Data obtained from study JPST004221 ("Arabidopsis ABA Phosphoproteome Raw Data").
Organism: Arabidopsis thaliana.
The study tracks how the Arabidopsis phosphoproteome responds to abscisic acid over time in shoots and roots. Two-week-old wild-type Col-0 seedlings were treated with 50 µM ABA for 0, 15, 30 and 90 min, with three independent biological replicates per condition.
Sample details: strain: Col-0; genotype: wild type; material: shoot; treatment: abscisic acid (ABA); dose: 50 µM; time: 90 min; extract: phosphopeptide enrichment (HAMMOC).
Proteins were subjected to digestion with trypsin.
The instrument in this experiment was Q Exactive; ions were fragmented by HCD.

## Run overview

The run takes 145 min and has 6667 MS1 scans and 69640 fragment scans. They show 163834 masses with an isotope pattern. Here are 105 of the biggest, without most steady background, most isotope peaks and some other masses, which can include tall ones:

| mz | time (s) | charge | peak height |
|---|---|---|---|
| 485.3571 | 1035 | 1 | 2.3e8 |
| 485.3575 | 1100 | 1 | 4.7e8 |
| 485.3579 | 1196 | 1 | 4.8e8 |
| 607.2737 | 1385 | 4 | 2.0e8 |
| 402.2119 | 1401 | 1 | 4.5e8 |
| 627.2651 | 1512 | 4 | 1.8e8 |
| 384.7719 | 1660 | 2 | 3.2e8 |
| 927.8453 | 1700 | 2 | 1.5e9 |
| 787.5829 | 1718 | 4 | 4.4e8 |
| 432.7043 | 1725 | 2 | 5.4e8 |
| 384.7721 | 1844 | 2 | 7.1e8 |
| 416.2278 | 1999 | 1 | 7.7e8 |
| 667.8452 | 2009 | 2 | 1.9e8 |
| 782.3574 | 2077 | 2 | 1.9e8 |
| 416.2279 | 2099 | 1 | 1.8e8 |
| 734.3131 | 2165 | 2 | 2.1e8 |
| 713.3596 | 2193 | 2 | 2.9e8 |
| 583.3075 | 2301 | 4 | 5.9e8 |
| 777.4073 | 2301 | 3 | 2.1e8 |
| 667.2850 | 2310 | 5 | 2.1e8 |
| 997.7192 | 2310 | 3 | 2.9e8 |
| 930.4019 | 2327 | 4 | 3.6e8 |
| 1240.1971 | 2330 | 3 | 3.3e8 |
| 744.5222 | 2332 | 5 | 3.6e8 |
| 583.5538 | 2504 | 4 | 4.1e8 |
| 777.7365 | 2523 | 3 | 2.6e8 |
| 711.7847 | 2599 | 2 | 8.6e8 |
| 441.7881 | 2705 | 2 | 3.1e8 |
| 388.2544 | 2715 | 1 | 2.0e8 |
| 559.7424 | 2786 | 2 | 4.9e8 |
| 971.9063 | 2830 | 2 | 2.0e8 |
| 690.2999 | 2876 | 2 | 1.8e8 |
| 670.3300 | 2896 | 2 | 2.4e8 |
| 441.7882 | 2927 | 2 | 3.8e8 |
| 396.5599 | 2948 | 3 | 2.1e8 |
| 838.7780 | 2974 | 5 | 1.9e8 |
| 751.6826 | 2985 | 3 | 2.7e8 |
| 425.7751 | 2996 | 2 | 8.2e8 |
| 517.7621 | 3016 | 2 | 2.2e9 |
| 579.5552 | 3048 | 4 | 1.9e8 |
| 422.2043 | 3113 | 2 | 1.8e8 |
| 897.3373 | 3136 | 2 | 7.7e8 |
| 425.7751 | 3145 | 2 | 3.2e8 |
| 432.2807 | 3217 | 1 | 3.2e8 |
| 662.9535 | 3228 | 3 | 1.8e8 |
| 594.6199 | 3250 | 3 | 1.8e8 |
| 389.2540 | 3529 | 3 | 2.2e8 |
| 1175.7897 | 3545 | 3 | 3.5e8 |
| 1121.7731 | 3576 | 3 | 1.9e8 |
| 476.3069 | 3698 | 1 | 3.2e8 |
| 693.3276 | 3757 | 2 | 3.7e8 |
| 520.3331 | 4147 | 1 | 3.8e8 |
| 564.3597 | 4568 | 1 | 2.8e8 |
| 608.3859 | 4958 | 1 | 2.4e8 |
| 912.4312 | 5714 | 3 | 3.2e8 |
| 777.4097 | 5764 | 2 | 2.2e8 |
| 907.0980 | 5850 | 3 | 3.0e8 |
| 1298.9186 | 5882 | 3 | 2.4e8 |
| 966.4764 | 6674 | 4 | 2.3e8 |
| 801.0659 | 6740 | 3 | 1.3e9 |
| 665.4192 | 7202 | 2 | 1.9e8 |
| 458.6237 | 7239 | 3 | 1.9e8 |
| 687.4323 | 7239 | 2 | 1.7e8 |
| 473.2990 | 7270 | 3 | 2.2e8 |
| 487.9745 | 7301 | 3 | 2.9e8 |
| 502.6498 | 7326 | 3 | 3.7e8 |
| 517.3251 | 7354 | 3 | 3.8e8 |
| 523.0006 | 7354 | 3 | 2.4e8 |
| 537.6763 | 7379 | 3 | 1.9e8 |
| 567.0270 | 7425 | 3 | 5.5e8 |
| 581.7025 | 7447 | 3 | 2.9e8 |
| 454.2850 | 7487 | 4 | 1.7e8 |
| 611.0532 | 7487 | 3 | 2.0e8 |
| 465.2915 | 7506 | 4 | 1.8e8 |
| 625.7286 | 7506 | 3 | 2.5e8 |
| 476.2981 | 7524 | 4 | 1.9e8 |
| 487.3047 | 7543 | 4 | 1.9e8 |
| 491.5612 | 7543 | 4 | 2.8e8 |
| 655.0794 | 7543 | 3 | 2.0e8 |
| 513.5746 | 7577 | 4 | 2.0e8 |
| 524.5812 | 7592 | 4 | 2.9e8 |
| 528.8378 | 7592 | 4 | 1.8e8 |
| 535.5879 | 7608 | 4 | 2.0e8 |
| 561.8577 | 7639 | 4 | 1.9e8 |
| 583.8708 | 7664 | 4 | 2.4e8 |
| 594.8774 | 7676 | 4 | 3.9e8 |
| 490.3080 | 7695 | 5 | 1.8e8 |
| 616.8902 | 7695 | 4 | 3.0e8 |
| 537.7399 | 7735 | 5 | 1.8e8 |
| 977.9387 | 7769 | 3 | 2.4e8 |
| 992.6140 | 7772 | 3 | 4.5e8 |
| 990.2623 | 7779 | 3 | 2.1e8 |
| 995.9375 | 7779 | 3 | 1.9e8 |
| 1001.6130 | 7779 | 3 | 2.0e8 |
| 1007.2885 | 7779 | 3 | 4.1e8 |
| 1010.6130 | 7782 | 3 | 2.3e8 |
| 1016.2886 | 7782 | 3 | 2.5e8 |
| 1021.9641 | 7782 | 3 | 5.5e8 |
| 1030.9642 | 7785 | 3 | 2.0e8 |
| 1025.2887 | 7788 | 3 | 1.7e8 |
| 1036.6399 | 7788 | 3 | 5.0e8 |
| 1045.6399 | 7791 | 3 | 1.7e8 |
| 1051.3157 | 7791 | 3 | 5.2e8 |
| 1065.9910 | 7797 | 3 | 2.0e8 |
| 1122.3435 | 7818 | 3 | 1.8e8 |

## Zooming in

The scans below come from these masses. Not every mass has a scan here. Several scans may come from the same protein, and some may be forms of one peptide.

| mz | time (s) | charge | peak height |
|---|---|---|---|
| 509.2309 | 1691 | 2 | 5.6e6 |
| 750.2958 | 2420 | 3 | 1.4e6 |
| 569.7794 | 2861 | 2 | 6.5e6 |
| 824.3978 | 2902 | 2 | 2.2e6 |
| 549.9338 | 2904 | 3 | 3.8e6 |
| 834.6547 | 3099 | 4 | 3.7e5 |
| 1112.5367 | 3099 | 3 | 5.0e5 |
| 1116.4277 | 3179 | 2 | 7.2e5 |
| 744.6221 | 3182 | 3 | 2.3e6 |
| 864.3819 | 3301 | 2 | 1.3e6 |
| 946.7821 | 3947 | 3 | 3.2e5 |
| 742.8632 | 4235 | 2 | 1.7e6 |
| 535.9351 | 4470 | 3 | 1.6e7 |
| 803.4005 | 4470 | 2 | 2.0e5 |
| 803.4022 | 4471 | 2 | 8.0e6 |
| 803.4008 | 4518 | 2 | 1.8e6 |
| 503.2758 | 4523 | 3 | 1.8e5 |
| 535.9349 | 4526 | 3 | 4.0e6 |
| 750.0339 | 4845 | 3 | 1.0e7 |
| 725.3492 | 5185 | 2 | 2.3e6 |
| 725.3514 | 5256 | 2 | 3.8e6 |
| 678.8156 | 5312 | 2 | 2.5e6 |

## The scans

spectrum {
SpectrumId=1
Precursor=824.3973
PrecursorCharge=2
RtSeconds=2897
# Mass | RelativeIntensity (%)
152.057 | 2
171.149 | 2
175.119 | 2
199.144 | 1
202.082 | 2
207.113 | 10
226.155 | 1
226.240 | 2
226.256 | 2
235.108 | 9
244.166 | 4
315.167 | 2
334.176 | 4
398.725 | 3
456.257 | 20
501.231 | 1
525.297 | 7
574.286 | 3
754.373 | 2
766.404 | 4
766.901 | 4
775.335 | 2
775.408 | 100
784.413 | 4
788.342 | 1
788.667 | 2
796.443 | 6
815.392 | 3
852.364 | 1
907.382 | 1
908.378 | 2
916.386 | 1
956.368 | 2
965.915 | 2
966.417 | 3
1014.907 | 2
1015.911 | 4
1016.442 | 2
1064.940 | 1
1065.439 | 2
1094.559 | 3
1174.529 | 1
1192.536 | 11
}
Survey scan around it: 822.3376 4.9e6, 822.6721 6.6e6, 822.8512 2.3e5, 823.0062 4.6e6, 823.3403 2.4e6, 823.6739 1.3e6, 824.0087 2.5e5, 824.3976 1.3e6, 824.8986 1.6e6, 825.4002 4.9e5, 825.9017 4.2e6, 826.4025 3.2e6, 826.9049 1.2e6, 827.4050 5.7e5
Annotated peaks:
ion	m/z
parent-98(2+)	775.408
y4	456.257
b11	1192.536
y10-98(2+)	525.297
y7	796.443
b11-98	1094.559
parent-18(2+)	815.392
y10(2+)	574.286
y7(2+)	398.725
b2	202.082
b8-98	754.373
y1	175.119
b3	315.167
b11-18	1174.529
b5	501.231
Proposed peptide: SNIADLAS(+79.97)PSRPPSR
Confidence in the match: probable
Protein: CW-type domain-containing protein (C24_LOCUS16549, A0A5S9XN81)

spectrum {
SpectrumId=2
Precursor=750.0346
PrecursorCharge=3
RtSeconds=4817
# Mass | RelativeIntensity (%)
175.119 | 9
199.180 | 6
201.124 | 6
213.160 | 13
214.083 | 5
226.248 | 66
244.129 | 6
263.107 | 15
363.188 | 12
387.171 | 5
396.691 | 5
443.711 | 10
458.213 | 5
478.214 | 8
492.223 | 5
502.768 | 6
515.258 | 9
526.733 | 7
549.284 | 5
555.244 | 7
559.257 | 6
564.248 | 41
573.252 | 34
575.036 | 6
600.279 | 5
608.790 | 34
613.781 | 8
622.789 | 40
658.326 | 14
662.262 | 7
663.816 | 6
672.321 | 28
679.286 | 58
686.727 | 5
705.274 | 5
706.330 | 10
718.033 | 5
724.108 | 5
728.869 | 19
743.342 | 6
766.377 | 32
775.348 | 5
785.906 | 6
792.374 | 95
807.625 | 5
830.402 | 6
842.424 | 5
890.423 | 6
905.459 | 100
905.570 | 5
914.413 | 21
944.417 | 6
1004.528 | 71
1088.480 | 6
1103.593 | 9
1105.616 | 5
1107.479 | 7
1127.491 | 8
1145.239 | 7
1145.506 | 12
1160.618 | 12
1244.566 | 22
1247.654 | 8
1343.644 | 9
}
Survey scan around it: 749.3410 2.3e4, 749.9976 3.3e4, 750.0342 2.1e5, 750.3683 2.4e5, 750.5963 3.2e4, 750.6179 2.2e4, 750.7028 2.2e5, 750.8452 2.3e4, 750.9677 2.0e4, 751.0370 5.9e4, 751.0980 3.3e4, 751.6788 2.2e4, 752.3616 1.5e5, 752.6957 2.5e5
Annotated peaks:
ion	m/z
y8	905.459
y7	792.374
y9	1004.528
y6	679.286
b11-18(2+)	564.248
b12(2+)	622.789
b11(2+)	573.252
b13(2+)	672.321
b12	1244.566
b8	914.413
b14(2+)	728.869
VL internal	213.160
y3	363.188
y11	1160.618
b11	1145.506
y10	1103.593
b13	1343.644
b11-18	1127.491
b12-18(2+)	613.781
y12	1247.654
y4	478.214
y6-17	662.262
LS internal	201.124
y9(2+)	502.768
b13-17(2+)	663.816
b10	1088.480
SGV internal	244.129
b5-98	549.284
b9-18(2+)	492.223
b16(2+)	842.424
y7-17	775.348
y7(2+)	396.691
Proposed peptide: LQTHS(+79.97)GPLSSGVVLINSDSEK
Confidence in the match: favoured
Lower-ranked matches: LQT(+79.97)HSGPLSSGVVLINSDSEK [outside chance]
The doubt is over which residue is modified.
Protein: Protein kinase superfamily protein (At4g10730, F4JMF4)

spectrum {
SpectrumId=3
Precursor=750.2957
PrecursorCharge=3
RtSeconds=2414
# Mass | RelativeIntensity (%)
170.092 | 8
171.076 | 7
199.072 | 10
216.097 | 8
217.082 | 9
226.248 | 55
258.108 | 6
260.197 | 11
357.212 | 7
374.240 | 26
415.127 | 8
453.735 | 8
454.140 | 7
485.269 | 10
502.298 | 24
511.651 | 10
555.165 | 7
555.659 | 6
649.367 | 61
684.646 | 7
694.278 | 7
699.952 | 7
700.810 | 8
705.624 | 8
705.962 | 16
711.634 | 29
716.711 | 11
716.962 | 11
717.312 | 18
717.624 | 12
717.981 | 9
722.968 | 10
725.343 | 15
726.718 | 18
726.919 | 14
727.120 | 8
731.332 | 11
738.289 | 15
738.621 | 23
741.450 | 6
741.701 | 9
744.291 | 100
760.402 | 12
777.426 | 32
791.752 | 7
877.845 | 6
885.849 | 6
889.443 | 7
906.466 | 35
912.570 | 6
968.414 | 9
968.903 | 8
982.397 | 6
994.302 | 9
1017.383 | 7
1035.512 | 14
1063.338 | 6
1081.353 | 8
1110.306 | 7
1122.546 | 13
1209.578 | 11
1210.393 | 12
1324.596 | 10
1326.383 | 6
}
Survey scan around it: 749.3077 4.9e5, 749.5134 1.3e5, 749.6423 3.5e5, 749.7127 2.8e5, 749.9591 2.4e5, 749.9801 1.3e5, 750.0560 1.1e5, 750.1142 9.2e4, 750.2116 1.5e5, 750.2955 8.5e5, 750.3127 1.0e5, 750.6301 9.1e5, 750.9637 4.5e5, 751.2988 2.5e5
Annotated peaks:
ion	m/z
parent-18(3+)	744.291
y5	649.367
y7	906.466
y6	777.426
y3	374.240
y4	502.298
y8	1035.512
y9	1122.546
y6-17	760.402
y2	260.197
y10	1209.578
y12(2+)	731.332
y11	1324.596
b2-17	199.072
y4-17	485.269
b8-18(2+)	511.651
y16-98(2+)	968.414
SE internal	217.082
y7(2+)	453.735
b2	216.097
b7-18(2+)	454.140
y16(2+)	1017.383
y7-17	889.443
b9-18(2+)	555.165
b13-18(2+)	791.752
y3-17	357.212
b9-17	1110.306
b11-17	1326.383
EQ internal	258.108
b9-17(2+)	555.659
b9-64	1063.338
Proposed peptide: QSS(+79.97)M(+15.99)EEHDSSEEQFQNLK
Confidence in the match: secure
Protein: Uncharacterized protein (C24_LOCUS11646, A0A5S9X972)

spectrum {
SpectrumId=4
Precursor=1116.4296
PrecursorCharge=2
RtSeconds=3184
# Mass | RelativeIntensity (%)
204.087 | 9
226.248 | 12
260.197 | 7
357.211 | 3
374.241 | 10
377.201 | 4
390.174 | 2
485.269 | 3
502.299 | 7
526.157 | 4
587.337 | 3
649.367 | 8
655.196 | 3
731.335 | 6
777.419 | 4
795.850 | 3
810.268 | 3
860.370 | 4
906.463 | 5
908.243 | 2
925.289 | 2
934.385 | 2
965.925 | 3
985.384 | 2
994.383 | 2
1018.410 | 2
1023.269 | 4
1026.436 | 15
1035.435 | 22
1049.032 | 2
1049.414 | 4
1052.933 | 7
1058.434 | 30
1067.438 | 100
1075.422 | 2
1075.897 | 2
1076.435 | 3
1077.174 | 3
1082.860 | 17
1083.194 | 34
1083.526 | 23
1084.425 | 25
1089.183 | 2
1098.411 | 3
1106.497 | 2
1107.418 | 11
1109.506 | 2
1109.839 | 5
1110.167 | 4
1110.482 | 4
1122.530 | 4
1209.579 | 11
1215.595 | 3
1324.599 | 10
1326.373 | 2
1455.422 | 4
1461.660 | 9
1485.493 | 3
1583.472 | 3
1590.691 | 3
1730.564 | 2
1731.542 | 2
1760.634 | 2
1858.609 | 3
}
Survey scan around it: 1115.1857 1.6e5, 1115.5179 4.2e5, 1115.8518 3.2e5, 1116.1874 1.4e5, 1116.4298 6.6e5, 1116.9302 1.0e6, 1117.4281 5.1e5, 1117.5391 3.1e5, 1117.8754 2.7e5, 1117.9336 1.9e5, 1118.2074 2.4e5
Compared with scan 3, the neutral mass is about 17.02 Da lighter. The peaks in common include scan 3's y4, y5, y6, y7, y9, y10, y11 and y12(2+).
Annotated peaks:
ion	m/z
parent-98(2+)	1067.438
parent-64(2+)	1084.425
y10	1209.579
parent-18(2+)	1107.418
y3	374.241
y11	1324.599
y12	1461.660
y5	649.367
y2	260.197
y4	502.299
y12(2+)	731.335
y7	906.463
y9	1122.530
y14(2+)	860.370
b8	1023.269
y6	777.419
b12	1455.422
b13	1583.472
y4-17	485.269
y3-17	357.211
b13-98	1485.493
y13	1590.691
y13(2+)	795.850
b15	1858.609
b7-98	810.268
b7	908.243
b14	1730.564
b8-98	925.289
b11	1326.373
b17-98(2+)	994.383
b15-98	1760.634
FQN internal	390.174
Proposed peptide: (-17.03)-QSS(+79.97)M(+15.99)EEHDSSEEQFQNLK
Confidence in the match: uncertain
Lower-ranked matches: (-17.03)-QS(+79.97)SM(+15.99)EEHDSSEEQFQNLK [uncertain]
The doubt is over which residue is modified.
Protein: Uncharacterized protein (C24_LOCUS11646, A0A5S9X972)

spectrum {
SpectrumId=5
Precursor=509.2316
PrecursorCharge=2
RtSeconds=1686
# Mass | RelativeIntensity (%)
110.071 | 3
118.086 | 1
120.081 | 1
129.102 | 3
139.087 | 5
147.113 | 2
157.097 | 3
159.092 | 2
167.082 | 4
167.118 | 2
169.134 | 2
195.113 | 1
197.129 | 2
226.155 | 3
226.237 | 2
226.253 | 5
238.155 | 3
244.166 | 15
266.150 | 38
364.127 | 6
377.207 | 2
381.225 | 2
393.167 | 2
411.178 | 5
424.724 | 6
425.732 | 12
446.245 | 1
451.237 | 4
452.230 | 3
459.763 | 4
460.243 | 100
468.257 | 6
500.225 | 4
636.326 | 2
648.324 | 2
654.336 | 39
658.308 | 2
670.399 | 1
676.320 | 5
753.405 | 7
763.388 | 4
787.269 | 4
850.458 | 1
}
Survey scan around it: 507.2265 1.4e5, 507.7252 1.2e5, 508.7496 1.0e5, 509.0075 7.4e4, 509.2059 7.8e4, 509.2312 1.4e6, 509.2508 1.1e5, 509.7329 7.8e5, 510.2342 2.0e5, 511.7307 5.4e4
Annotated peaks:
ion	m/z
parent-98(2+)	460.243
y5	654.336
b3-98	266.150
y2	244.166
y7(2+)	425.732
y6	753.405
y4	468.257
b3	364.127
b6-98	676.320
WSH internal	411.178
parent-18(2+)	500.225
b2-98	167.082
y1-18	129.102
Imm-H	110.071
y2-18	226.155
b4-98	452.230
PV-28 internal	169.134
y5-18	636.326
PV internal	197.129
y3	381.225
WSH-18 internal	393.167
y1	147.113
y6(2+)	377.207
Imm-W	159.092
y7	850.458
Proposed peptide: S(+79.97)PVWSHPK
Confidence in the match: secure
Protein: CW-type domain-containing protein (C24_LOCUS16549, A0A5S9XN81)

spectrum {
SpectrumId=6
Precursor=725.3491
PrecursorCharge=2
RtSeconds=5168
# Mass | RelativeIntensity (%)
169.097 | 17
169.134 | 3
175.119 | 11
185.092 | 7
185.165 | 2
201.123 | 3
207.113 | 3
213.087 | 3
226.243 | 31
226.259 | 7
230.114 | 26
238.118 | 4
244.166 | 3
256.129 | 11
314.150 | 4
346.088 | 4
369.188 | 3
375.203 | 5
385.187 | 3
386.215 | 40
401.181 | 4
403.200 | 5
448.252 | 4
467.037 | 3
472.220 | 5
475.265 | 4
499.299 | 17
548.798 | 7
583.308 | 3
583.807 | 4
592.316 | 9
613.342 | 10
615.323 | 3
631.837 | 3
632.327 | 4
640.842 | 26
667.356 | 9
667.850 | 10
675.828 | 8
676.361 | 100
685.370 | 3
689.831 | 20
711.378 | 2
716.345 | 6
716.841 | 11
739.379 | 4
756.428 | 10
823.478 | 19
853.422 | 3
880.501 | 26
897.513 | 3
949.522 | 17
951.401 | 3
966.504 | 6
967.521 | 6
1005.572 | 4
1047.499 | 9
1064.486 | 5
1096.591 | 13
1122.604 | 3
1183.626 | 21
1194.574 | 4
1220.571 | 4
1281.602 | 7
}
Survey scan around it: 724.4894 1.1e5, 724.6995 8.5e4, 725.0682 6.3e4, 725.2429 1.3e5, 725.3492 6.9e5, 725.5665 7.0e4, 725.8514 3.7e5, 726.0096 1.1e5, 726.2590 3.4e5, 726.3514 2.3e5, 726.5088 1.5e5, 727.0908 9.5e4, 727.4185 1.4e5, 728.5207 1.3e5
Annotated peaks:
ion	m/z
parent-98(2+)	676.361
y3	386.215
y12-98(2+)	640.842
y8	880.501
y11-98	1183.626
y12(2+)	689.831
y7	823.478
y4	499.299
b2	169.097
y9-98	949.522
y10-98	1096.591
y1	175.119
b3	256.129
parent-17(2+)	716.841
y5	613.342
y11-98(2+)	592.316
y9	1047.499
y11	1281.602
y10-98(2+)	548.798
PS internal	185.092
parent-18(2+)	716.345
b10-98	966.504
b4	403.200
b10	1064.486
a4	375.203
b5-98	472.220
y9-98(2+)	475.265
b3-18	238.118
y10	1194.574
b8-98	739.379
b9-98	853.422
b9	951.401
b4-18	385.187
y3-17	369.188
Proposed peptide: APSFS(+79.97)GPLNLPNR
Confidence in the match: secure
Protein: Protein kinase superfamily protein (At4g10730, F4JMF4)

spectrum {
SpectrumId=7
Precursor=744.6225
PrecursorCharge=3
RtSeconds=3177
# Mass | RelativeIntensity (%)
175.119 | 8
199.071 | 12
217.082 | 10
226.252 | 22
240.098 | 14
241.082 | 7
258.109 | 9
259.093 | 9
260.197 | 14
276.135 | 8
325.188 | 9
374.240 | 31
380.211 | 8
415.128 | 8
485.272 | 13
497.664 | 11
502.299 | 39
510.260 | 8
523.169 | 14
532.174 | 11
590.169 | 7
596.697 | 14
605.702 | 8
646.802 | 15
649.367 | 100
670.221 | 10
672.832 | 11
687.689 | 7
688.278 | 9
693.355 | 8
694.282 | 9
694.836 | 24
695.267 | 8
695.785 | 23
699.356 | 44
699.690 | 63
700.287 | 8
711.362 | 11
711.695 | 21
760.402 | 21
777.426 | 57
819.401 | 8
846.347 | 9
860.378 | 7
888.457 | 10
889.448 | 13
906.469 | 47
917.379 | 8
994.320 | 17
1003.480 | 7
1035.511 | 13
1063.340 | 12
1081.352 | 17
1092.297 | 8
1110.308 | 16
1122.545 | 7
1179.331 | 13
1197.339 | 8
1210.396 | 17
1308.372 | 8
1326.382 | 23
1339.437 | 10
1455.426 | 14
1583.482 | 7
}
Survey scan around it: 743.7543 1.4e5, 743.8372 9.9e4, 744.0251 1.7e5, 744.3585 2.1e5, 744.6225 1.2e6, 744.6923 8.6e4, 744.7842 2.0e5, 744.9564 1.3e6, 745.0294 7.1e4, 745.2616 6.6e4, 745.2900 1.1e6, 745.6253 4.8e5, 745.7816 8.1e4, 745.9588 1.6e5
Compared with scan 3, the neutral mass is about 17.02 Da lighter. Shared peaks include that scan's y2, y3, y4, y5, y6, y7, y8 and y9. Shifted by that mass: that scan's b2 to 199.071.
Annotated peaks:
ion	m/z
y5	649.367
y6	777.426
y7	906.469
y4	502.299
y3	374.240
b11	1326.382
y6-17	760.402
b9	1110.308
EQ-18 internal	240.098
b12	1455.426
y2	260.197
y8	1035.511
y7-17	889.448
y4-17	485.272
b10-18	1179.331
b2	199.071
SE internal	217.082
y7-18	888.457
EE internal	259.093
EQ internal	258.109
y5(2+)	325.188
b10	1197.339
b4-98	415.128
b9-18	1092.297
b11-18	1308.372
QF internal	276.135
y14(2+)	860.378
EE-18 internal	241.082
y9	1122.545
b13	1583.482
b10-18(2+)	590.169
Proposed peptide: (-17.03)-QSS(+79.97)M(+15.99)EEHDSSEEQFQNLK
Confidence in the match: probable
Lower-ranked matches: (-17.03)-QS(+79.97)SM(+15.99)EEHDSSEEQFQNLK [outside chance]
The doubt is over which residue is modified.
Protein: Uncharacterized protein (C24_LOCUS11646, A0A5S9X972)

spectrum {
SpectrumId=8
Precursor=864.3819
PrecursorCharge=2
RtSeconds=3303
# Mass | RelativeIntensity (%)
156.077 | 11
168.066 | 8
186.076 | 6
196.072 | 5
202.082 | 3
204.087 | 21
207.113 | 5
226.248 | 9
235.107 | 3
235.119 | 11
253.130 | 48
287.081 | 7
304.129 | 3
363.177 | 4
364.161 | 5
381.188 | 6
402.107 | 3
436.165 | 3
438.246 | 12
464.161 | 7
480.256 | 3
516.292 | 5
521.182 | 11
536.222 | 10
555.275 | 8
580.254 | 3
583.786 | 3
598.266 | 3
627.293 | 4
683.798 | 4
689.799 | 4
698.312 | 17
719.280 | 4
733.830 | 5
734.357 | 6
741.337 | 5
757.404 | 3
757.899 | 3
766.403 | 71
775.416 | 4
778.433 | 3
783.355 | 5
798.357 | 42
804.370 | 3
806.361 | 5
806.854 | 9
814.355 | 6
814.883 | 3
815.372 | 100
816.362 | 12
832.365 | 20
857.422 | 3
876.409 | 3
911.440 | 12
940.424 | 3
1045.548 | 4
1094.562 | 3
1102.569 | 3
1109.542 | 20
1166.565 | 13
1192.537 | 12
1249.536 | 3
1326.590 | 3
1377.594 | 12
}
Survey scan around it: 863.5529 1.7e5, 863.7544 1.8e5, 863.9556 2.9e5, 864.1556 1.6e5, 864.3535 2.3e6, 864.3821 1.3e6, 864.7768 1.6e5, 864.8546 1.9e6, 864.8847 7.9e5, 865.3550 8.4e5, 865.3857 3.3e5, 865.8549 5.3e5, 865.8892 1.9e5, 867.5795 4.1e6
Annotated peaks:
ion	m/z
b11	1192.537
y4-98	438.246
y4	536.222
y7	876.409
b11-98	1094.562
y7-98	778.433
Proposed peptide: S(+79.97)NIADLASPSRPPS(+79.97)R
Confidence in the match: outside chance
Lower-ranked matches: SNIADLAS(+79.97)PSRPPS(+79.97)R [outside chance]
The doubt is over which residue is modified.
Protein: CW-type domain-containing protein (C24_LOCUS16549, A0A5S9XN81), if the peptide is right

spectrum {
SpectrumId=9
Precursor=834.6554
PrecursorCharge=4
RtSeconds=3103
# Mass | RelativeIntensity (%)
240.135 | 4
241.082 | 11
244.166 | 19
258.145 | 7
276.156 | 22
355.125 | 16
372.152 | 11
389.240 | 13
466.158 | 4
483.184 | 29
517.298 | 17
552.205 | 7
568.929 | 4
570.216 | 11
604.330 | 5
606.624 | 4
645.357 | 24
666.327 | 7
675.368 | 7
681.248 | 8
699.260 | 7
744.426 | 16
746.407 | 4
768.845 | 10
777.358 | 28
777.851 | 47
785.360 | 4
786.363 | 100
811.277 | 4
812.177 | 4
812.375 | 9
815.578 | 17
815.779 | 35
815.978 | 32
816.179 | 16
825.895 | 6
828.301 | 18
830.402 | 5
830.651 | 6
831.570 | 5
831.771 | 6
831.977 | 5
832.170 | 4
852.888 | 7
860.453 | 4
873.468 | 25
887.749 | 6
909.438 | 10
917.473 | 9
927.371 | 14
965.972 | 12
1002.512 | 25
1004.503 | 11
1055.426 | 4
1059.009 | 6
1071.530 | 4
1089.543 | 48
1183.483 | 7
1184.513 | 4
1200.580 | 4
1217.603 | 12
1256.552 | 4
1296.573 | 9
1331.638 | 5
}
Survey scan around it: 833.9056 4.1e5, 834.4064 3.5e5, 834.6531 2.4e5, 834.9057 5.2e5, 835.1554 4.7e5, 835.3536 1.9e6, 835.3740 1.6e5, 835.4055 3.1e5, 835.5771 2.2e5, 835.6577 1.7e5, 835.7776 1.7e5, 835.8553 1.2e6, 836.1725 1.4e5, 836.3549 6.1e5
Annotated peaks:
ion	m/z
y2	244.166
y5	517.298
b18(2+)	965.972
y11	1004.503
b17(2+)	909.438
y10	917.473
b16(2+)	852.888
y7	675.368
b20(2+)	1059.009
parent-17(4+) M+1	830.651
b26(3+)	887.749
y6	604.330
parent-17(4+)	830.402
y8	746.407
b17(3+)	606.624
y9	860.453
b16(3+)	568.929
Proposed peptide: T(+79.97)PAKPQSSTGTRSPNNLLGESQSGNAASSSVPK
Confidence in the match: uncertain
Lower-ranked matches: TPAKPQSSTGTRS(+79.97)PNNLLGESQSGNAASSSVPK [outside chance]; TPAKPQS(+79.97)STGTRSPNNLLGESQSGNAASSSVPK [outside chance]; TPAKPQSS(+79.97)TGTRSPNNLLGESQSGNAASSSVPK [outside chance]
The doubt is over which residue is modified.
Protein: CW-type domain-containing protein (C24_LOCUS16549, A0A5S9XN81)

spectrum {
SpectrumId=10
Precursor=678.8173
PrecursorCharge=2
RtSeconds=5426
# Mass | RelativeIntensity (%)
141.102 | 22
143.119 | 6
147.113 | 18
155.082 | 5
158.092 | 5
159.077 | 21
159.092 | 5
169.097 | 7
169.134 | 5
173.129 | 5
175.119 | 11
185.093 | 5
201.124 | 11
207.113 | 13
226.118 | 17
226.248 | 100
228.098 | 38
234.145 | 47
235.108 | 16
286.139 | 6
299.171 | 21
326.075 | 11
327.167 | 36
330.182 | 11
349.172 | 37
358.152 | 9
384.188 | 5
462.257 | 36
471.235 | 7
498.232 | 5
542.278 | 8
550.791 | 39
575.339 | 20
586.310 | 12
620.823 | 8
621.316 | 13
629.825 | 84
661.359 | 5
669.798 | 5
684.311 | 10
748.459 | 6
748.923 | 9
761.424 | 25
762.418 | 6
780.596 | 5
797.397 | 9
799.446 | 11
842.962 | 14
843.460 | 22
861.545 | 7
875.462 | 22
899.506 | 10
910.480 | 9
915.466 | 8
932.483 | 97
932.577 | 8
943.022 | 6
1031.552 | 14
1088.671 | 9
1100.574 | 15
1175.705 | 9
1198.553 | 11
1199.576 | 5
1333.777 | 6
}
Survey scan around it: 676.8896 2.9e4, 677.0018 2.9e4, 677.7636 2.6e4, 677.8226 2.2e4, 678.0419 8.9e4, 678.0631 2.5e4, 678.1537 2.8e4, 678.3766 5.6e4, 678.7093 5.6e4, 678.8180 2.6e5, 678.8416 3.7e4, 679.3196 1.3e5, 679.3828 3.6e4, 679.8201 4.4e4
Annotated peaks:
ion	m/z
y8	932.483
parent-98(2+)	629.825
y2	234.145
y10-98(2+)	550.791
b3-98	228.098
y3	349.172
b4-98	327.167
y4	462.257
y6	761.424
y7	875.462
b2	159.077
y5	575.339
y1	147.113
y10-98	1100.574
y9	1031.552
y11-98(2+)	586.310
b3	326.075
y10	1198.553
b7-98	684.311
b8-98	797.397
GNW internal	358.152
b9-98	910.480
y8-17	915.466
GNWI internal	471.235
b5-98	384.188
b6-98	498.232
Imm-W	159.092
Proposed peptide: SAS(+79.97)VGNWILDSK
Confidence in the match: secure
Protein: Protein kinase superfamily protein (At4g10730, F4JMF4)
Likely co-fragmented peptide: FSISTYSASGVALTSTALKK [z=3] - b2 235.108, y7 748.459, y8 861.545, y9 932.577, y11 1088.671, y12 1175.705, y14 1333.777

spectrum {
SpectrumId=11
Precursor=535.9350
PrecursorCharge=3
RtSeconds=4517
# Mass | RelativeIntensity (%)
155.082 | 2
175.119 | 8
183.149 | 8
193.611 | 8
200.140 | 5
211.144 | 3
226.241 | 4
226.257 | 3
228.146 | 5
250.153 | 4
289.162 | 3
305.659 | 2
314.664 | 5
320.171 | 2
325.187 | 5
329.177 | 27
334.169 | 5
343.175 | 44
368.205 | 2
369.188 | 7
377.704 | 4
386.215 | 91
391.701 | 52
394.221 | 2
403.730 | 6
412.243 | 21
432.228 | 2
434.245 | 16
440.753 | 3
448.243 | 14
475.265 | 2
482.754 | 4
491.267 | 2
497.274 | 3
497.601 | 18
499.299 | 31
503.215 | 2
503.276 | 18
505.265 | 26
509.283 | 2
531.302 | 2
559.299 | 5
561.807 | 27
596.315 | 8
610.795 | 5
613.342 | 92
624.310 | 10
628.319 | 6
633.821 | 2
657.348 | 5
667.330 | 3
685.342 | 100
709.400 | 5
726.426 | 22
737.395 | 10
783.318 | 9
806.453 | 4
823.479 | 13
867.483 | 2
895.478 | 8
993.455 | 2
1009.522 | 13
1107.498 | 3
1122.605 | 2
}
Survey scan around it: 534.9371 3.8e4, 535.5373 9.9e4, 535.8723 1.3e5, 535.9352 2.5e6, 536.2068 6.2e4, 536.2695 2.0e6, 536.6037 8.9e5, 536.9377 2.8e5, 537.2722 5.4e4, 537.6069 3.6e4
Against scan 6, this peptide measures about 156.10 Da heavier. Recurring here: scan 6's y1, y3, y4, y5 and y7. Shifted by that mass: that scan's b4 to 559.299 (b5 here), b9 to 1107.498 (b10 here).
Annotated peaks:
ion	m/z
b7-98	685.342
y5	613.342
y3	386.215
b8-98(2+)	391.701
b7-98(2+)	343.175
y4	499.299
b11-98(2+)	561.807
b10-98(2+)	505.265
y6	726.426
y7(2+)	412.243
parent-98(3+)	503.276
b9-98(2+)	448.243
b10-98	1009.522
y7	823.479
b7	783.318
b9-98	895.478
PL-28 internal	183.149
y1	175.119
y3(2+)	193.611
y5-17	596.315
y3-17	369.188
b6-98	628.319
y7-17(2+)	403.730
b2	228.146
PLN internal	325.187
b5	559.299
b6-98(2+)	314.664
b11(2+)	610.795
y6-17	709.400
y7-17	806.453
y4(2+)	250.153
y2	289.162
y8(2+)	440.753
b10	1107.498
PL internal	211.144
b9	993.455
b4-18	394.221
y9-98(2+)	475.265
b11-98	1122.605
y3-18	368.205
a5	531.302
GP internal	155.082
Proposed peptide: RAPSFS(+79.97)GPLNLPNR
Confidence in the match: secure
Protein: Protein kinase superfamily protein (At4g10730, F4JMF4)

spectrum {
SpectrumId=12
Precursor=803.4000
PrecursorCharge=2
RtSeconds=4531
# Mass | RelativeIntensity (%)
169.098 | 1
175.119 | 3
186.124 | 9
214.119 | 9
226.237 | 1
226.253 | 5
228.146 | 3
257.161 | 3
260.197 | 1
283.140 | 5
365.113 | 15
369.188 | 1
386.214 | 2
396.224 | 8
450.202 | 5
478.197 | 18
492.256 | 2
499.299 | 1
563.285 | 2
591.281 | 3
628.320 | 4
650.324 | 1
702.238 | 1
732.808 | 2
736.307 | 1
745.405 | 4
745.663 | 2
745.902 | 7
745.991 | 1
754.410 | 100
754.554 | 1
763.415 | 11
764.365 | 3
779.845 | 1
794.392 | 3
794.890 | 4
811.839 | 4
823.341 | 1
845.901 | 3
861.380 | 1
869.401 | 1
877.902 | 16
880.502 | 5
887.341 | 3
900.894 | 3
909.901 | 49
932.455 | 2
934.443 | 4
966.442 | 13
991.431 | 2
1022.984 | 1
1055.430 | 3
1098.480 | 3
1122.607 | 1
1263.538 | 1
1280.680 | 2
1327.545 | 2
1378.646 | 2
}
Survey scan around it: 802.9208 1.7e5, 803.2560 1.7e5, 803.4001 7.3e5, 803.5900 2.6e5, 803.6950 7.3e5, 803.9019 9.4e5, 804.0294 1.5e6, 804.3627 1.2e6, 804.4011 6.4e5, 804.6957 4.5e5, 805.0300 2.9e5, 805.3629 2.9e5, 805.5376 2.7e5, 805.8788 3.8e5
The same neutral mass as scan 11, at another charge and at about the same time. Recurring here: that scan's b2, y1, y3 and y4.
Annotated peaks:
ion	m/z
parent-98(2+)	754.410
y8	880.502
b6-98	628.320
parent-17(2+)	794.890
b2	228.146
y1	175.119
parent-18(2+)	794.392
y3	386.214
y12	1378.646
y12-98	1280.680
y3-17	369.188
b11-98	1122.607
y4	499.299
Proposed peptide: RAPSFS(+79.97)GPLNLPNR
Confidence in the match: favoured
Lower-ranked matches: RAPS(+79.97)FSGPLNLPNR [outside chance]
The doubt is over which residue is modified.
Protein: Protein kinase superfamily protein (At4g10730, F4JMF4)

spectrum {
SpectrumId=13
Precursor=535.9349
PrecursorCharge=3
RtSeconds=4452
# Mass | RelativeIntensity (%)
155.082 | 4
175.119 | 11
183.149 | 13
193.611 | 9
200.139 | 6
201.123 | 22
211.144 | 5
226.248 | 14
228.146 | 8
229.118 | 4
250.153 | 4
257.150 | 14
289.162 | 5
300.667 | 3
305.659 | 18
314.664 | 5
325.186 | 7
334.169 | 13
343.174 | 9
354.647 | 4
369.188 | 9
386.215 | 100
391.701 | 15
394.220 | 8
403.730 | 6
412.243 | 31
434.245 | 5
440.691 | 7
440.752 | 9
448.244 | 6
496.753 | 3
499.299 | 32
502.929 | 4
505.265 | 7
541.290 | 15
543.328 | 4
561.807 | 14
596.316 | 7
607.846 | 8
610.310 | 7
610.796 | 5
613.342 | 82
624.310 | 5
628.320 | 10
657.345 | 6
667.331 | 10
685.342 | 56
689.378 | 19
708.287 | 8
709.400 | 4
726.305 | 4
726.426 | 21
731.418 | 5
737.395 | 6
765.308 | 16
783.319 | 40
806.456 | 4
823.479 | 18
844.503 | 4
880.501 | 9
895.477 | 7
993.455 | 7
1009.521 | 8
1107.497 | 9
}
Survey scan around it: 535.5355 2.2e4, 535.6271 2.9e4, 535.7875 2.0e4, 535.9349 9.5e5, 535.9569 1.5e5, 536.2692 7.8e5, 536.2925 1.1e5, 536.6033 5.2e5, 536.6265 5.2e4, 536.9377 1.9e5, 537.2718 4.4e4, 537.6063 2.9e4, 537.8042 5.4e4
The same precursor as scan 11. A modification may sit on another residue here, which would move the fragments between the two sites. Shared peaks include scan 11's y3(2+), y4, y4(2+), y5, y6, y7, y7(2+) and y8(2+).
Annotated peaks:
ion	m/z
y3	386.215
y5	613.342
b7-98	685.342
b7	783.319
y4	499.299
y7(2+)	412.243
y6	726.426
y7	823.479
b7-18	765.308
b8-98(2+)	391.701
b5-98	541.290
b11-98(2+)	561.807
PL-28 internal	183.149
y1	175.119
b6-98	628.320
b7-98(2+)	343.174
y3-17	369.188
y8(2+)	440.752
y8	880.501
b10	1107.497
y3(2+)	193.611
b10-98	1009.521
b6-18	708.287
b4-98	394.220
b2	228.146
b10-98(2+)	505.265
b9	993.455
b8(2+)	440.691
b9-98	895.477
y5-17	596.316
PLN internal	325.186
y7-17(2+)	403.730
b9-98(2+)	448.244
b11(2+)	610.796
PL internal	211.144
b6-98(2+)	314.664
y2	289.162
GP internal	155.082
y7-17	806.456
y4(2+)	250.153
y6-17	709.400
b6-18(2+)	354.647
Proposed peptide: RAPS(+79.97)FSGPLNLPNR
Confidence in the match: secure
Protein: Protein kinase superfamily protein (At4g10730, F4JMF4)

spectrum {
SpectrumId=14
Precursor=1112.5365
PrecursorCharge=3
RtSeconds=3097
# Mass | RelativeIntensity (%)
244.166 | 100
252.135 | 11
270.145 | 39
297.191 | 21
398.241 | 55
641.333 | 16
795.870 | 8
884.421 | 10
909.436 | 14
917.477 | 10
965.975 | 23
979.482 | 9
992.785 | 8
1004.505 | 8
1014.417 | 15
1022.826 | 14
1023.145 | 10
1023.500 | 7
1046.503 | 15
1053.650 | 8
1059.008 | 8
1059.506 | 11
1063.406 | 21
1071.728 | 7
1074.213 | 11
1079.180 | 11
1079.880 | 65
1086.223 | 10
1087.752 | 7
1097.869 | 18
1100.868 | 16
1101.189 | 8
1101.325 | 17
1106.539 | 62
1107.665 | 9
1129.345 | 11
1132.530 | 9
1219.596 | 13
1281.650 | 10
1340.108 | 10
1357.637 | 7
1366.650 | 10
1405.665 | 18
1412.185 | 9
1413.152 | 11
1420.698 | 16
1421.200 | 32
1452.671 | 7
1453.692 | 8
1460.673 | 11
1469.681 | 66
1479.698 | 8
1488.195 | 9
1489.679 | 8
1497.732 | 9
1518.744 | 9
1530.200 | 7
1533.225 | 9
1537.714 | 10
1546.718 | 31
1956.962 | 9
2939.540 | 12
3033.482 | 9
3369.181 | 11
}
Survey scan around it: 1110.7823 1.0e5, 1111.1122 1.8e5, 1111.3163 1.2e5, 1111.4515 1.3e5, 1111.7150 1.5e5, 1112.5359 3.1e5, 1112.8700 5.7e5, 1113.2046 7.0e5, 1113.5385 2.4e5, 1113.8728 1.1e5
Annotated peaks:
ion	m/z
y2	244.166
y29(2+)	1469.681
parent-98(3+)	1079.880
parent-18(3+)	1106.539
b4	398.241
b3	270.145
y29-98(2+) M+1	1421.200
b31(2+)	1546.718
b18(2+)	965.975
PAK internal	297.191
y15	1405.665
y29-98(2+)	1420.698
b13-98(2+)	641.333
y31(3+)	1046.503
y30(3+)	1022.826
b17(2+)	909.436
y13	1219.596
y29-18(2+)	1460.673
b20(2+) M+1	1059.506
b3-18	252.135
b31-18(2+)	1537.714
y10	917.477
b27(2+)	1366.650
b13-98	1281.650
y20	1956.962
b30-18(2+)	1488.195
y16	1518.744
b31-98(2+)	1497.732
y11	1004.505
b29(2+)	1453.692
b20(2+)	1059.008
b15(2+)	795.870
b27-18(2+)	1357.637
Proposed peptide: TPAKPQSSTGTRS(+79.97)PNNLLGESQSGNAASSSVPK
Confidence in the match: uncertain
Lower-ranked matches: TPAKPQS(+79.97)STGTRSPNNLLGESQSGNAASSSVPK [outside chance]; TPAKPQSS(+79.97)TGTRSPNNLLGESQSGNAASSSVPK [outside chance]
The doubt is over which residue is modified.
Protein: CW-type domain-containing protein (C24_LOCUS16549, A0A5S9XN81), if the peptide is right

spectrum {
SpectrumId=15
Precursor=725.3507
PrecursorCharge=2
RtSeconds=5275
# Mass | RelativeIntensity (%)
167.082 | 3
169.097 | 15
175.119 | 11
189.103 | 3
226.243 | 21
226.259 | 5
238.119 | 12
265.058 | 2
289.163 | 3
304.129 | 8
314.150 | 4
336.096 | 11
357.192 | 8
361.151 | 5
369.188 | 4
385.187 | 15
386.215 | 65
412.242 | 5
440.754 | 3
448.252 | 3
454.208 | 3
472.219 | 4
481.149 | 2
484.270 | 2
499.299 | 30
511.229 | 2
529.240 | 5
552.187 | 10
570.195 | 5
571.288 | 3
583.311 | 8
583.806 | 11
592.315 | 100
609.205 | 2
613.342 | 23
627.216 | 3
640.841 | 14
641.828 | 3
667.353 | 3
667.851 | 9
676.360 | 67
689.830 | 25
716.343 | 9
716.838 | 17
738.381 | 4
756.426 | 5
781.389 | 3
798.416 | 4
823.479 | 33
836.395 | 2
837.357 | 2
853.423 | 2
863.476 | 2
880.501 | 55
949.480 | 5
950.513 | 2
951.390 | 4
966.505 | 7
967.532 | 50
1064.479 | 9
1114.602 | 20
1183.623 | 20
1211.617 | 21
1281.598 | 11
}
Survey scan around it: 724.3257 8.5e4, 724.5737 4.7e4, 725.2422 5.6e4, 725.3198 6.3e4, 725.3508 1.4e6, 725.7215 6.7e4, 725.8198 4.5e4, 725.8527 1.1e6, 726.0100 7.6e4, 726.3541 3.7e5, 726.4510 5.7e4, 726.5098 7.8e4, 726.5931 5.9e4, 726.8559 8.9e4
Same precursor as scan 6, but 2 min later. A modification may sit on another residue here, which would move the fragments between the two sites. The peaks in common include scan 6's y1, y3, y4, y5, y7, y8, y11 and y12(2+).
Annotated peaks:
ion	m/z
y11-98(2+)	592.315
parent-98(2+)	676.360
y3	386.215
y8	880.501
y9	967.532
y7	823.479
y4	499.299
y12(2+)	689.830
y5	613.342
y11-98	1183.623
y10	1114.602
parent-17(2+)	716.838
b2	169.097
b4-98	385.187
y12-98(2+)	640.841
b3-98	238.119
b3	336.096
y1	175.119
y11	1281.598
b5-18	552.187
b10	1064.479
parent-18(2+)	716.343
b10-98	966.505
b5	570.195
y7(2+)	412.242
b6-98	529.240
b9	951.390
y3-17	369.188
b5-98	472.219
y2	289.163
b6	627.216
y8(2+)	440.754
PS(+79.97) internal	265.058
y9(2+)	484.270
y9-17	950.513
b6-18	609.205
y8-17	863.476
b8	837.357
b9-98	853.423
Proposed peptide: APS(+79.97)FSGPLNLPNR
Confidence in the match: secure
Protein: Protein kinase superfamily protein (At4g10730, F4JMF4)

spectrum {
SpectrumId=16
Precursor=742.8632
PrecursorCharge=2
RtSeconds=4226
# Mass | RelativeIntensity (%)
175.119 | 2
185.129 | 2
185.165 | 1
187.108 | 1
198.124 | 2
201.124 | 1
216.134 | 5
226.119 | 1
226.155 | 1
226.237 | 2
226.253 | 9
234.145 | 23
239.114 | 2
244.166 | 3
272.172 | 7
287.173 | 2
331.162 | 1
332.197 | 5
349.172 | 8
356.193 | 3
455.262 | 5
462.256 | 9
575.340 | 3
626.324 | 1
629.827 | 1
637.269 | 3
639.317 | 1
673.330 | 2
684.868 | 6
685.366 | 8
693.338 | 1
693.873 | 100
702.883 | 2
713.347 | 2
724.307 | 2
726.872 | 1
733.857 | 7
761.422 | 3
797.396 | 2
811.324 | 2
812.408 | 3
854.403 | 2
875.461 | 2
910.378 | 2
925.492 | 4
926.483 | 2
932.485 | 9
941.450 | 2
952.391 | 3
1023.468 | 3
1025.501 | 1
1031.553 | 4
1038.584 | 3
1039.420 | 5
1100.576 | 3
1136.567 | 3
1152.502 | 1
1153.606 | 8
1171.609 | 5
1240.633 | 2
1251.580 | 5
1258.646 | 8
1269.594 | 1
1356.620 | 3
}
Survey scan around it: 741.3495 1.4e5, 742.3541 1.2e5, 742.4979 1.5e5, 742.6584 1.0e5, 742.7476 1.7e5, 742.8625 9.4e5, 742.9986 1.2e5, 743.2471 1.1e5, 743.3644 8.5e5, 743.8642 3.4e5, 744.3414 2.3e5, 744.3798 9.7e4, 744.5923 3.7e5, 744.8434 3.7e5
Against scan 10, this peptide measures about 128.09 Da heavier. The peaks in common include scan 10's y2, y3, y4, y5, y6, y7, y8 and y9. Moved by the same mass: that scan's b2 to 287.173 (b3 here).
Annotated peaks:
ion	m/z
parent-98(2+)	693.873
y2	234.145
y8	932.485
y4	462.256
y3	349.172
y12-98	1258.646
b11-98	1153.606
parent-18(2+)	733.857
b11	1251.580
b5-98	455.262
y11-98	1171.609
b2	216.134
b9-98	925.492
y9	1031.553
b9	1023.468
y5	575.340
b4-98	356.193
y10-98	1100.576
b10-98	1038.584
y6	761.422
y12	1356.620
b8-98	812.408
b8	910.378
b12-98	1240.633
b2-18	198.124
b3	287.173
y7	875.461
b7	724.307
y12-98(2+)	629.827
b7-98	626.324
y11	1269.594
y3-18	331.162
Proposed peptide: KSAS(+79.97)VGNWILDSK
Confidence in the match: secure
Protein: Protein kinase superfamily protein (At4g10730, F4JMF4)

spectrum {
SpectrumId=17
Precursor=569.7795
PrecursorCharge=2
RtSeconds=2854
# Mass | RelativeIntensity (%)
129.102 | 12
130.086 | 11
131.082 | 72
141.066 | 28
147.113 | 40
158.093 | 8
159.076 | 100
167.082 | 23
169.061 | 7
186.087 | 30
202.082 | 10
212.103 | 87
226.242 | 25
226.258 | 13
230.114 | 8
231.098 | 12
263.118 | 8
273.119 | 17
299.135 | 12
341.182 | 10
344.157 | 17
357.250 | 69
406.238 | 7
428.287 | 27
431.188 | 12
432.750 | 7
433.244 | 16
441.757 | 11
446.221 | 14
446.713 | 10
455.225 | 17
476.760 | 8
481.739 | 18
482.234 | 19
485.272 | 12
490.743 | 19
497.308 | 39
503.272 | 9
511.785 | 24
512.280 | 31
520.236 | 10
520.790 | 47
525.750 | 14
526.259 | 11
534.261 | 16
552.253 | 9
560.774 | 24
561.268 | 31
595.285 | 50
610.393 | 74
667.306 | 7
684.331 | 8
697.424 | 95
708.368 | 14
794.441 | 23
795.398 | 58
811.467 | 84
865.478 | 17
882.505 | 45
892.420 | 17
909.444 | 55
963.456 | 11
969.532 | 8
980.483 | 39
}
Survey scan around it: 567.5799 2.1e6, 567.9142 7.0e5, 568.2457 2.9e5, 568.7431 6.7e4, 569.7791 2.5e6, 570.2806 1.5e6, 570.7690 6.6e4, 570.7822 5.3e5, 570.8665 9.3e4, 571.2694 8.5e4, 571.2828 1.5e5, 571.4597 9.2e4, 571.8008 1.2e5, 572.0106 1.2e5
Annotated peaks:
ion	m/z
b2	159.076
y7-98	697.424
b3-18	212.103
y8-98	811.467
y6-98	610.393
a2	131.082
y3	357.250
y7	795.398
y8	909.444
y5	595.285
parent-98(2+)	520.790
y9-98	882.505
y1	147.113
y9	980.483
y5-98	497.308
parent-17(2+)	561.268
AN internal	186.087
b2-18	141.066
y4	428.287
parent-18(2+)	560.774
y9-17(2+)	482.234
y9(2+)	490.743
y9-18(2+)	481.739
SAN internal	273.119
b4	344.157
y8(2+)	455.225
y8-17	892.420
y10(2+)	534.261
y6	708.368
y10-17(2+)	525.750
y8-18(2+)	446.221
y10-98(2+)	485.272
y1-18	129.102
b5	431.188
y1-17	130.086
b6-18	526.259
y9-98(2+)	441.757
y9-17	963.456
y8-17(2+)	446.713
NS internal	202.082
y10-98	969.532
b3	230.114
b8-98	684.331
AN-28 internal	158.093
y8-98(2+)	406.238
Proposed peptide: ASANSLS(+79.97)APIK
Confidence in the match: secure
Protein: Protein kinase superfamily protein (At4g10730, F4JMF4)

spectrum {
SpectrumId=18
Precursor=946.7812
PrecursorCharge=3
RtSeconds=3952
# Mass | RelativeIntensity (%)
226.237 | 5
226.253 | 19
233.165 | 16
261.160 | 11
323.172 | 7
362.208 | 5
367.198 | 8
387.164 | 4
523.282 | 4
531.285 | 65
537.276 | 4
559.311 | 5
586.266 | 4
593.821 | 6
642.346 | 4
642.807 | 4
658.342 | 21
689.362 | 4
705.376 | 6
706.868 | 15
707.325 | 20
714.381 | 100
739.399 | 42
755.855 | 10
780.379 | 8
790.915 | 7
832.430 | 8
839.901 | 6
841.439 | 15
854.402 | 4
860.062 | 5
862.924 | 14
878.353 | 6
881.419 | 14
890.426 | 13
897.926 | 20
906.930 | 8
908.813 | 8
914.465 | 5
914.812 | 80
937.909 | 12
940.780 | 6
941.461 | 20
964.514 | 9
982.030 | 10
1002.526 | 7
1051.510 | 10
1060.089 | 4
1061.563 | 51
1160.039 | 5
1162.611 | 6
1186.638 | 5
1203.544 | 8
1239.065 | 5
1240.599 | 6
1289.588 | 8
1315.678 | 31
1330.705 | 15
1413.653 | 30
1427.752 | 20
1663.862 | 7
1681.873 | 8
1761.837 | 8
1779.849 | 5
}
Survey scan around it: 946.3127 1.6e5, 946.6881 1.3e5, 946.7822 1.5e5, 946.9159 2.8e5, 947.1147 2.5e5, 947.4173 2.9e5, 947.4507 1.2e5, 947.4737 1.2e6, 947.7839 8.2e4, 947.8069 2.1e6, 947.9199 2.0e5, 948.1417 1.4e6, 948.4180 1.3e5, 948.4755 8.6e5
Annotated peaks:
ion	m/z
a2	233.165
b2	261.160
y24(2+)	1289.588
b12	1203.544
parent-18(3+)	940.780
y24-98(2+)	1240.599
y23(2+)	1239.065
b3	362.208
y21(2+)	1160.039
y24(3+)	860.062
y5	559.311
Proposed peptide: LFTASSSAM(+15.99)AYGLEPQKS(+79.97)GEKPSVEK
Confidence in the match: outside chance
Lower-ranked matches: LFTASSSAM(+15.99)AY(+79.97)GLEPQKSGEKPSVEK [outside chance]; LFTASS(+79.97)SAM(+15.99)AYGLEPQKSGEKPSVEK [outside chance]
The doubt is over which residue is modified.
Protein: CW-type domain-containing protein (C24_LOCUS16549, A0A5S9XN81), if the peptide is right

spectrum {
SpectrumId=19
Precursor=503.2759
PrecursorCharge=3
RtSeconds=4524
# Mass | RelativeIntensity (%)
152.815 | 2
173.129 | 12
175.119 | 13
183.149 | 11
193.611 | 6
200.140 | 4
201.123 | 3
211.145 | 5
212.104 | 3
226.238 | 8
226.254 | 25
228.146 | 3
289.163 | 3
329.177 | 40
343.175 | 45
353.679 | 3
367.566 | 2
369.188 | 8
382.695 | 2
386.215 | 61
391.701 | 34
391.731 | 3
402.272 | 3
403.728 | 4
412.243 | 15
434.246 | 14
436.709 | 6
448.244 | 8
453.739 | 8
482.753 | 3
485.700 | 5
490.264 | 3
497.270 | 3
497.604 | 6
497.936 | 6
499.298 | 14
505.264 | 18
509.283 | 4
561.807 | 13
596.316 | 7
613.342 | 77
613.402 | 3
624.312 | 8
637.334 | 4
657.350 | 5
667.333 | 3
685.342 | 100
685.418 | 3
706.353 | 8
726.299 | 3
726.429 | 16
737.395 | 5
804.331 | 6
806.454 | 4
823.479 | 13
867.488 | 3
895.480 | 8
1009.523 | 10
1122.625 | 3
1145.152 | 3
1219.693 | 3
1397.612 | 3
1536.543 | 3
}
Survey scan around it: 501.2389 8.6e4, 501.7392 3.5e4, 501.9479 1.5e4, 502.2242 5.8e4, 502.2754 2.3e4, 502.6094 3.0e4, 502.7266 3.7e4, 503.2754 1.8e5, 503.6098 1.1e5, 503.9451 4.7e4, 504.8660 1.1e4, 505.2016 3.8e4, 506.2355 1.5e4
Annotated peaks:
ion	m/z
b7	685.342
y5	613.342
y3	386.215
b7(2+)	343.175
b8(2+)	391.701
b10(2+)	505.264
y6	726.429
y7(2+)	412.243
y4	499.298
y7	823.479
y1	175.119
b11(2+)	561.807
PL-28 internal	183.149
b10	1009.523
b9	895.480
b9(2+)	448.244
y3-17	369.188
y5-17	596.316
parent-17(3+) M+1	497.936
parent-17(3+)	497.604
y3(2+)	193.611
a7	657.350
PL internal	211.145
y7-17(2+)	403.728
y7-17	806.454
b7-18	667.333
y2	289.163
a9	867.488
PN internal	212.104
parent-18(3+)	497.270
b2	228.146
b8-18(2+)	382.695
Proposed peptide: RAPS(-18.01)FSGPLNLPNR
Confidence in the match: uncertain
Lower-ranked matches: RAPSFS(-18.01)GPLNLPNR [uncertain]
The doubt is over which residue is modified.
Protein: Protein kinase superfamily protein (At4g10730, F4JMF4)

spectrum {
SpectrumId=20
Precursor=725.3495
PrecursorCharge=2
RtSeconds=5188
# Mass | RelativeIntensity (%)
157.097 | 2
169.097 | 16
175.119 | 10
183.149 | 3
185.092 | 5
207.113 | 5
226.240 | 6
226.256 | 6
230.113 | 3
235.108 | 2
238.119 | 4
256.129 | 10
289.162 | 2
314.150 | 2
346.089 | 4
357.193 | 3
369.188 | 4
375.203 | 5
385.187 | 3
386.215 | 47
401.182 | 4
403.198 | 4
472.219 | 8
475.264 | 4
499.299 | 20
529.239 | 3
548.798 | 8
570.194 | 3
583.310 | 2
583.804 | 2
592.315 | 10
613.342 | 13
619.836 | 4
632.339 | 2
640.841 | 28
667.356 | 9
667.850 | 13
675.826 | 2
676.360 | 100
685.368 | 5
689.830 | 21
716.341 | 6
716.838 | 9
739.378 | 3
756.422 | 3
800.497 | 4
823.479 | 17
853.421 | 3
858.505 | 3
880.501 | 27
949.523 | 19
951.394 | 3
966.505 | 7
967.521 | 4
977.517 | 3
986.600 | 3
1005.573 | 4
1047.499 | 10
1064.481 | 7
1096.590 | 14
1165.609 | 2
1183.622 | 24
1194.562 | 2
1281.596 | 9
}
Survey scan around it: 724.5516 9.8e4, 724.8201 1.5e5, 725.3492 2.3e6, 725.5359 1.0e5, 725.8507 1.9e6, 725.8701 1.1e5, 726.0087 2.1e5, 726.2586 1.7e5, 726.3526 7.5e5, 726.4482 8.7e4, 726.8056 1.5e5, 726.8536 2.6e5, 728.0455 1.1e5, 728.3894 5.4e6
The same precursor as scan 6 and at about the same time. The peaks in common include scan 6's y4, y5, y7, y8, y9, y10, y11 and y12(2+).
Annotated peaks:
ion	m/z
parent-98(2+)	676.360
y3	386.215
y12-98(2+)	640.841
y8	880.501
y11-98	1183.622
y12(2+)	689.830
y4	499.299
y9-98	949.523
y7	823.479
b2	169.097
y10-98	1096.590
y5	613.342
y9	1047.499
y11-98(2+)	592.315
b3	256.129
y1	175.119
y11	1281.596
parent-17(2+)	716.838
y10-98(2+)	548.798
b5-98	472.219
b10-98	966.505
b10	1064.481
parent-18(2+)	716.341
PS internal	185.092
SF-28 internal	207.113
a4	375.203
b4	403.198
b3-18	238.119
y3-17	369.188
y9-98(2+)	475.264
b9-98	853.421
b9	951.394
b4-18	385.187
b6-98	529.239
b8-98	739.378
b5	570.194
y2	289.162
y10	1194.562
SF internal	235.108
PS-28 internal	157.097
Proposed peptide: APSFS(+79.97)GPLNLPNR
Confidence in the match: secure
Protein: Protein kinase superfamily protein (At4g10730, F4JMF4)

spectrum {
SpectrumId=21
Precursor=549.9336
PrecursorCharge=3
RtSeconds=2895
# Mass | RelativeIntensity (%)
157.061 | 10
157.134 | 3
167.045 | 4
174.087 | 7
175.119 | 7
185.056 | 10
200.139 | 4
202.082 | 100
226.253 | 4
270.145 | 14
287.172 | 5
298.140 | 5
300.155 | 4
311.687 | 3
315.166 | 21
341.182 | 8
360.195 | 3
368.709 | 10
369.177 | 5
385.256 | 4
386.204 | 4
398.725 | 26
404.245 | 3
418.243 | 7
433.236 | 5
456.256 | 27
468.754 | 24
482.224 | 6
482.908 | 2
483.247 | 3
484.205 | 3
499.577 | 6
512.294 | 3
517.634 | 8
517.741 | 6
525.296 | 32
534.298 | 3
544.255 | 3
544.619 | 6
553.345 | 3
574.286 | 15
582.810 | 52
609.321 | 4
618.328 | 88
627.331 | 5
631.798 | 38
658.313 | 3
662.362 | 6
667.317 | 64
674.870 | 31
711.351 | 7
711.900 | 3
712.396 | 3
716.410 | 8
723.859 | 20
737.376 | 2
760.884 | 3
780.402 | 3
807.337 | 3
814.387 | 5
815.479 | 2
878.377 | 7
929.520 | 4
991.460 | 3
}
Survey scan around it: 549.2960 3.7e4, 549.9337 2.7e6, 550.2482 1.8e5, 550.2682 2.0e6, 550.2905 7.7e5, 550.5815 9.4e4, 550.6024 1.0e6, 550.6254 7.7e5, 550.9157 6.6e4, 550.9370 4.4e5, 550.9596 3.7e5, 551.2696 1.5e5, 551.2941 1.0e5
Same neutral mass as scan 1, in a different charge state and at about the same time. The peaks in common include that scan's b2, b3, y1, y4, y7(2+) and y10(2+).
Annotated peaks:
ion	m/z
b2	202.082
y12-98(2+)	618.328
y12(2+)	667.317
y11-98(2+)	582.810
y11(2+)	631.798
y10-98(2+)	525.296
y13-98(2+)	674.870
y4	456.256
y7(2+)	398.725
y9-98(2+)	468.754
b3	315.166
y13(2+)	723.859
y10(2+)	574.286
b2-17	185.056
y1	175.119
a2	174.087
y9(2+)	517.741
y8(2+)	482.224
y8-98(2+)	433.236
b4-17	369.177
a3	287.172
b3-17	298.140
b4	386.204
IAD internal	300.155
y12-18(2+)	658.313
y13(3+) M+1	483.247
b5-17	484.205
parent-17(3+)	544.255
y13(3+)	482.908
Proposed peptide: SNIADLAS(+79.97)PSRPPSR
Confidence in the match: secure
Protein: CW-type domain-containing protein (C24_LOCUS16549, A0A5S9XN81)

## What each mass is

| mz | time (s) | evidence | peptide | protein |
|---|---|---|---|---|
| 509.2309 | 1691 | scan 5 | S(+79.97)PVWSHPK | CW-type domain-containing protein (A0A5S9XN81) |
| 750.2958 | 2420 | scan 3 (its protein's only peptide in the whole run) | QSS(+79.97)M(+15.99)EEHDSSEEQFQNLK | Uncharacterized protein (A0A5S9X972) (rests on one peptide) |
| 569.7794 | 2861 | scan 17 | ASANSLS(+79.97)APIK | Protein kinase superfamily protein (F4JMF4) |
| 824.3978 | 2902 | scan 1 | SNIADLAS(+79.97)PSRPPSR | CW-type domain-containing protein (A0A5S9XN81) |
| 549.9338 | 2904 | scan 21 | SNIADLAS(+79.97)PSRPPSR | CW-type domain-containing protein (A0A5S9XN81) |
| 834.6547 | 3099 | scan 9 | T(+79.97)PAKPQSSTGTRSPNNLLGESQSGNAASSSVPK (site uncertain) | CW-type domain-containing protein (A0A5S9XN81) |
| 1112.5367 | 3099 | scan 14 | TPAKPQSSTGTRS(+79.97)PNNLLGESQSGNAASSSVPK (uncertain) | CW-type domain-containing protein (A0A5S9XN81), if the peptide is right |
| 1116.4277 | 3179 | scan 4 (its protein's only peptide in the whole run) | (-17.03)-QSS(+79.97)M(+15.99)EEHDSSEEQFQNLK (site uncertain) | Uncharacterized protein (A0A5S9X972) (rests on one peptide) |
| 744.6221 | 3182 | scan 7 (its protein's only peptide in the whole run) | (-17.03)-QSS(+79.97)M(+15.99)EEHDSSEEQFQNLK (site uncertain) | Uncharacterized protein (A0A5S9X972) (rests on one peptide) |
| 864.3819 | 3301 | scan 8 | S(+79.97)NIADLASPSRPPS(+79.97)R (only a guess) | CW-type domain-containing protein (A0A5S9XN81), if the peptide is right |
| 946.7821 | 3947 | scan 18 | LFTASSSAM(+15.99)AYGLEPQKS(+79.97)GEKPSVEK (only a guess) | CW-type domain-containing protein (A0A5S9XN81), if the peptide is right |
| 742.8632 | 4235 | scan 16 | KSAS(+79.97)VGNWILDSK | Protein kinase superfamily protein (F4JMF4) |
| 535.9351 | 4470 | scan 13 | RAPS(+79.97)FSGPLNLPNR | Protein kinase superfamily protein (F4JMF4) |
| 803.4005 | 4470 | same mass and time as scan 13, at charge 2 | RAPS(+79.97)FSGPLNLPNR | Protein kinase superfamily protein (F4JMF4) |
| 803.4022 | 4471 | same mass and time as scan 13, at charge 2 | RAPS(+79.97)FSGPLNLPNR | Protein kinase superfamily protein (F4JMF4) |
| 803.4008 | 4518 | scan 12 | RAPSFS(+79.97)GPLNLPNR (site uncertain) | Protein kinase superfamily protein (F4JMF4) |
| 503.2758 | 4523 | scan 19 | RAPS(-18.01)FSGPLNLPNR (site uncertain) | Protein kinase superfamily protein (F4JMF4) |
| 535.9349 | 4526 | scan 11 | RAPSFS(+79.97)GPLNLPNR | Protein kinase superfamily protein (F4JMF4) |
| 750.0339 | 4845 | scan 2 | LQTHS(+79.97)GPLSSGVVLINSDSEK (site uncertain) | Protein kinase superfamily protein (F4JMF4) |
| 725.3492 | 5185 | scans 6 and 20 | APSFS(+79.97)GPLNLPNR | Protein kinase superfamily protein (F4JMF4) |
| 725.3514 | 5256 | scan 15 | APS(+79.97)FSGPLNLPNR | Protein kinase superfamily protein (F4JMF4) |
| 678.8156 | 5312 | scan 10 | SAS(+79.97)VGNWILDSK | Protein kinase superfamily protein (F4JMF4) |

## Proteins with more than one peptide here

- Scans 1, 5, 9 and 21: 3 peptides of CW-type domain-containing protein (C24_LOCUS16549, A0A5S9XN81). These scans cover residues 93-133 and 1106-1120 of its 1425 residues. Scans 8, 14 and 18 may belong here too.
- Scans 2, 6, 10, 11, 12, 13, 15, 16, 17, 19 and 20: 6 peptides of Protein kinase superfamily protein (At4g10730, F4JMF4). These scans cover residues 472-492, 511-535 and 576-588 of its 711 residues.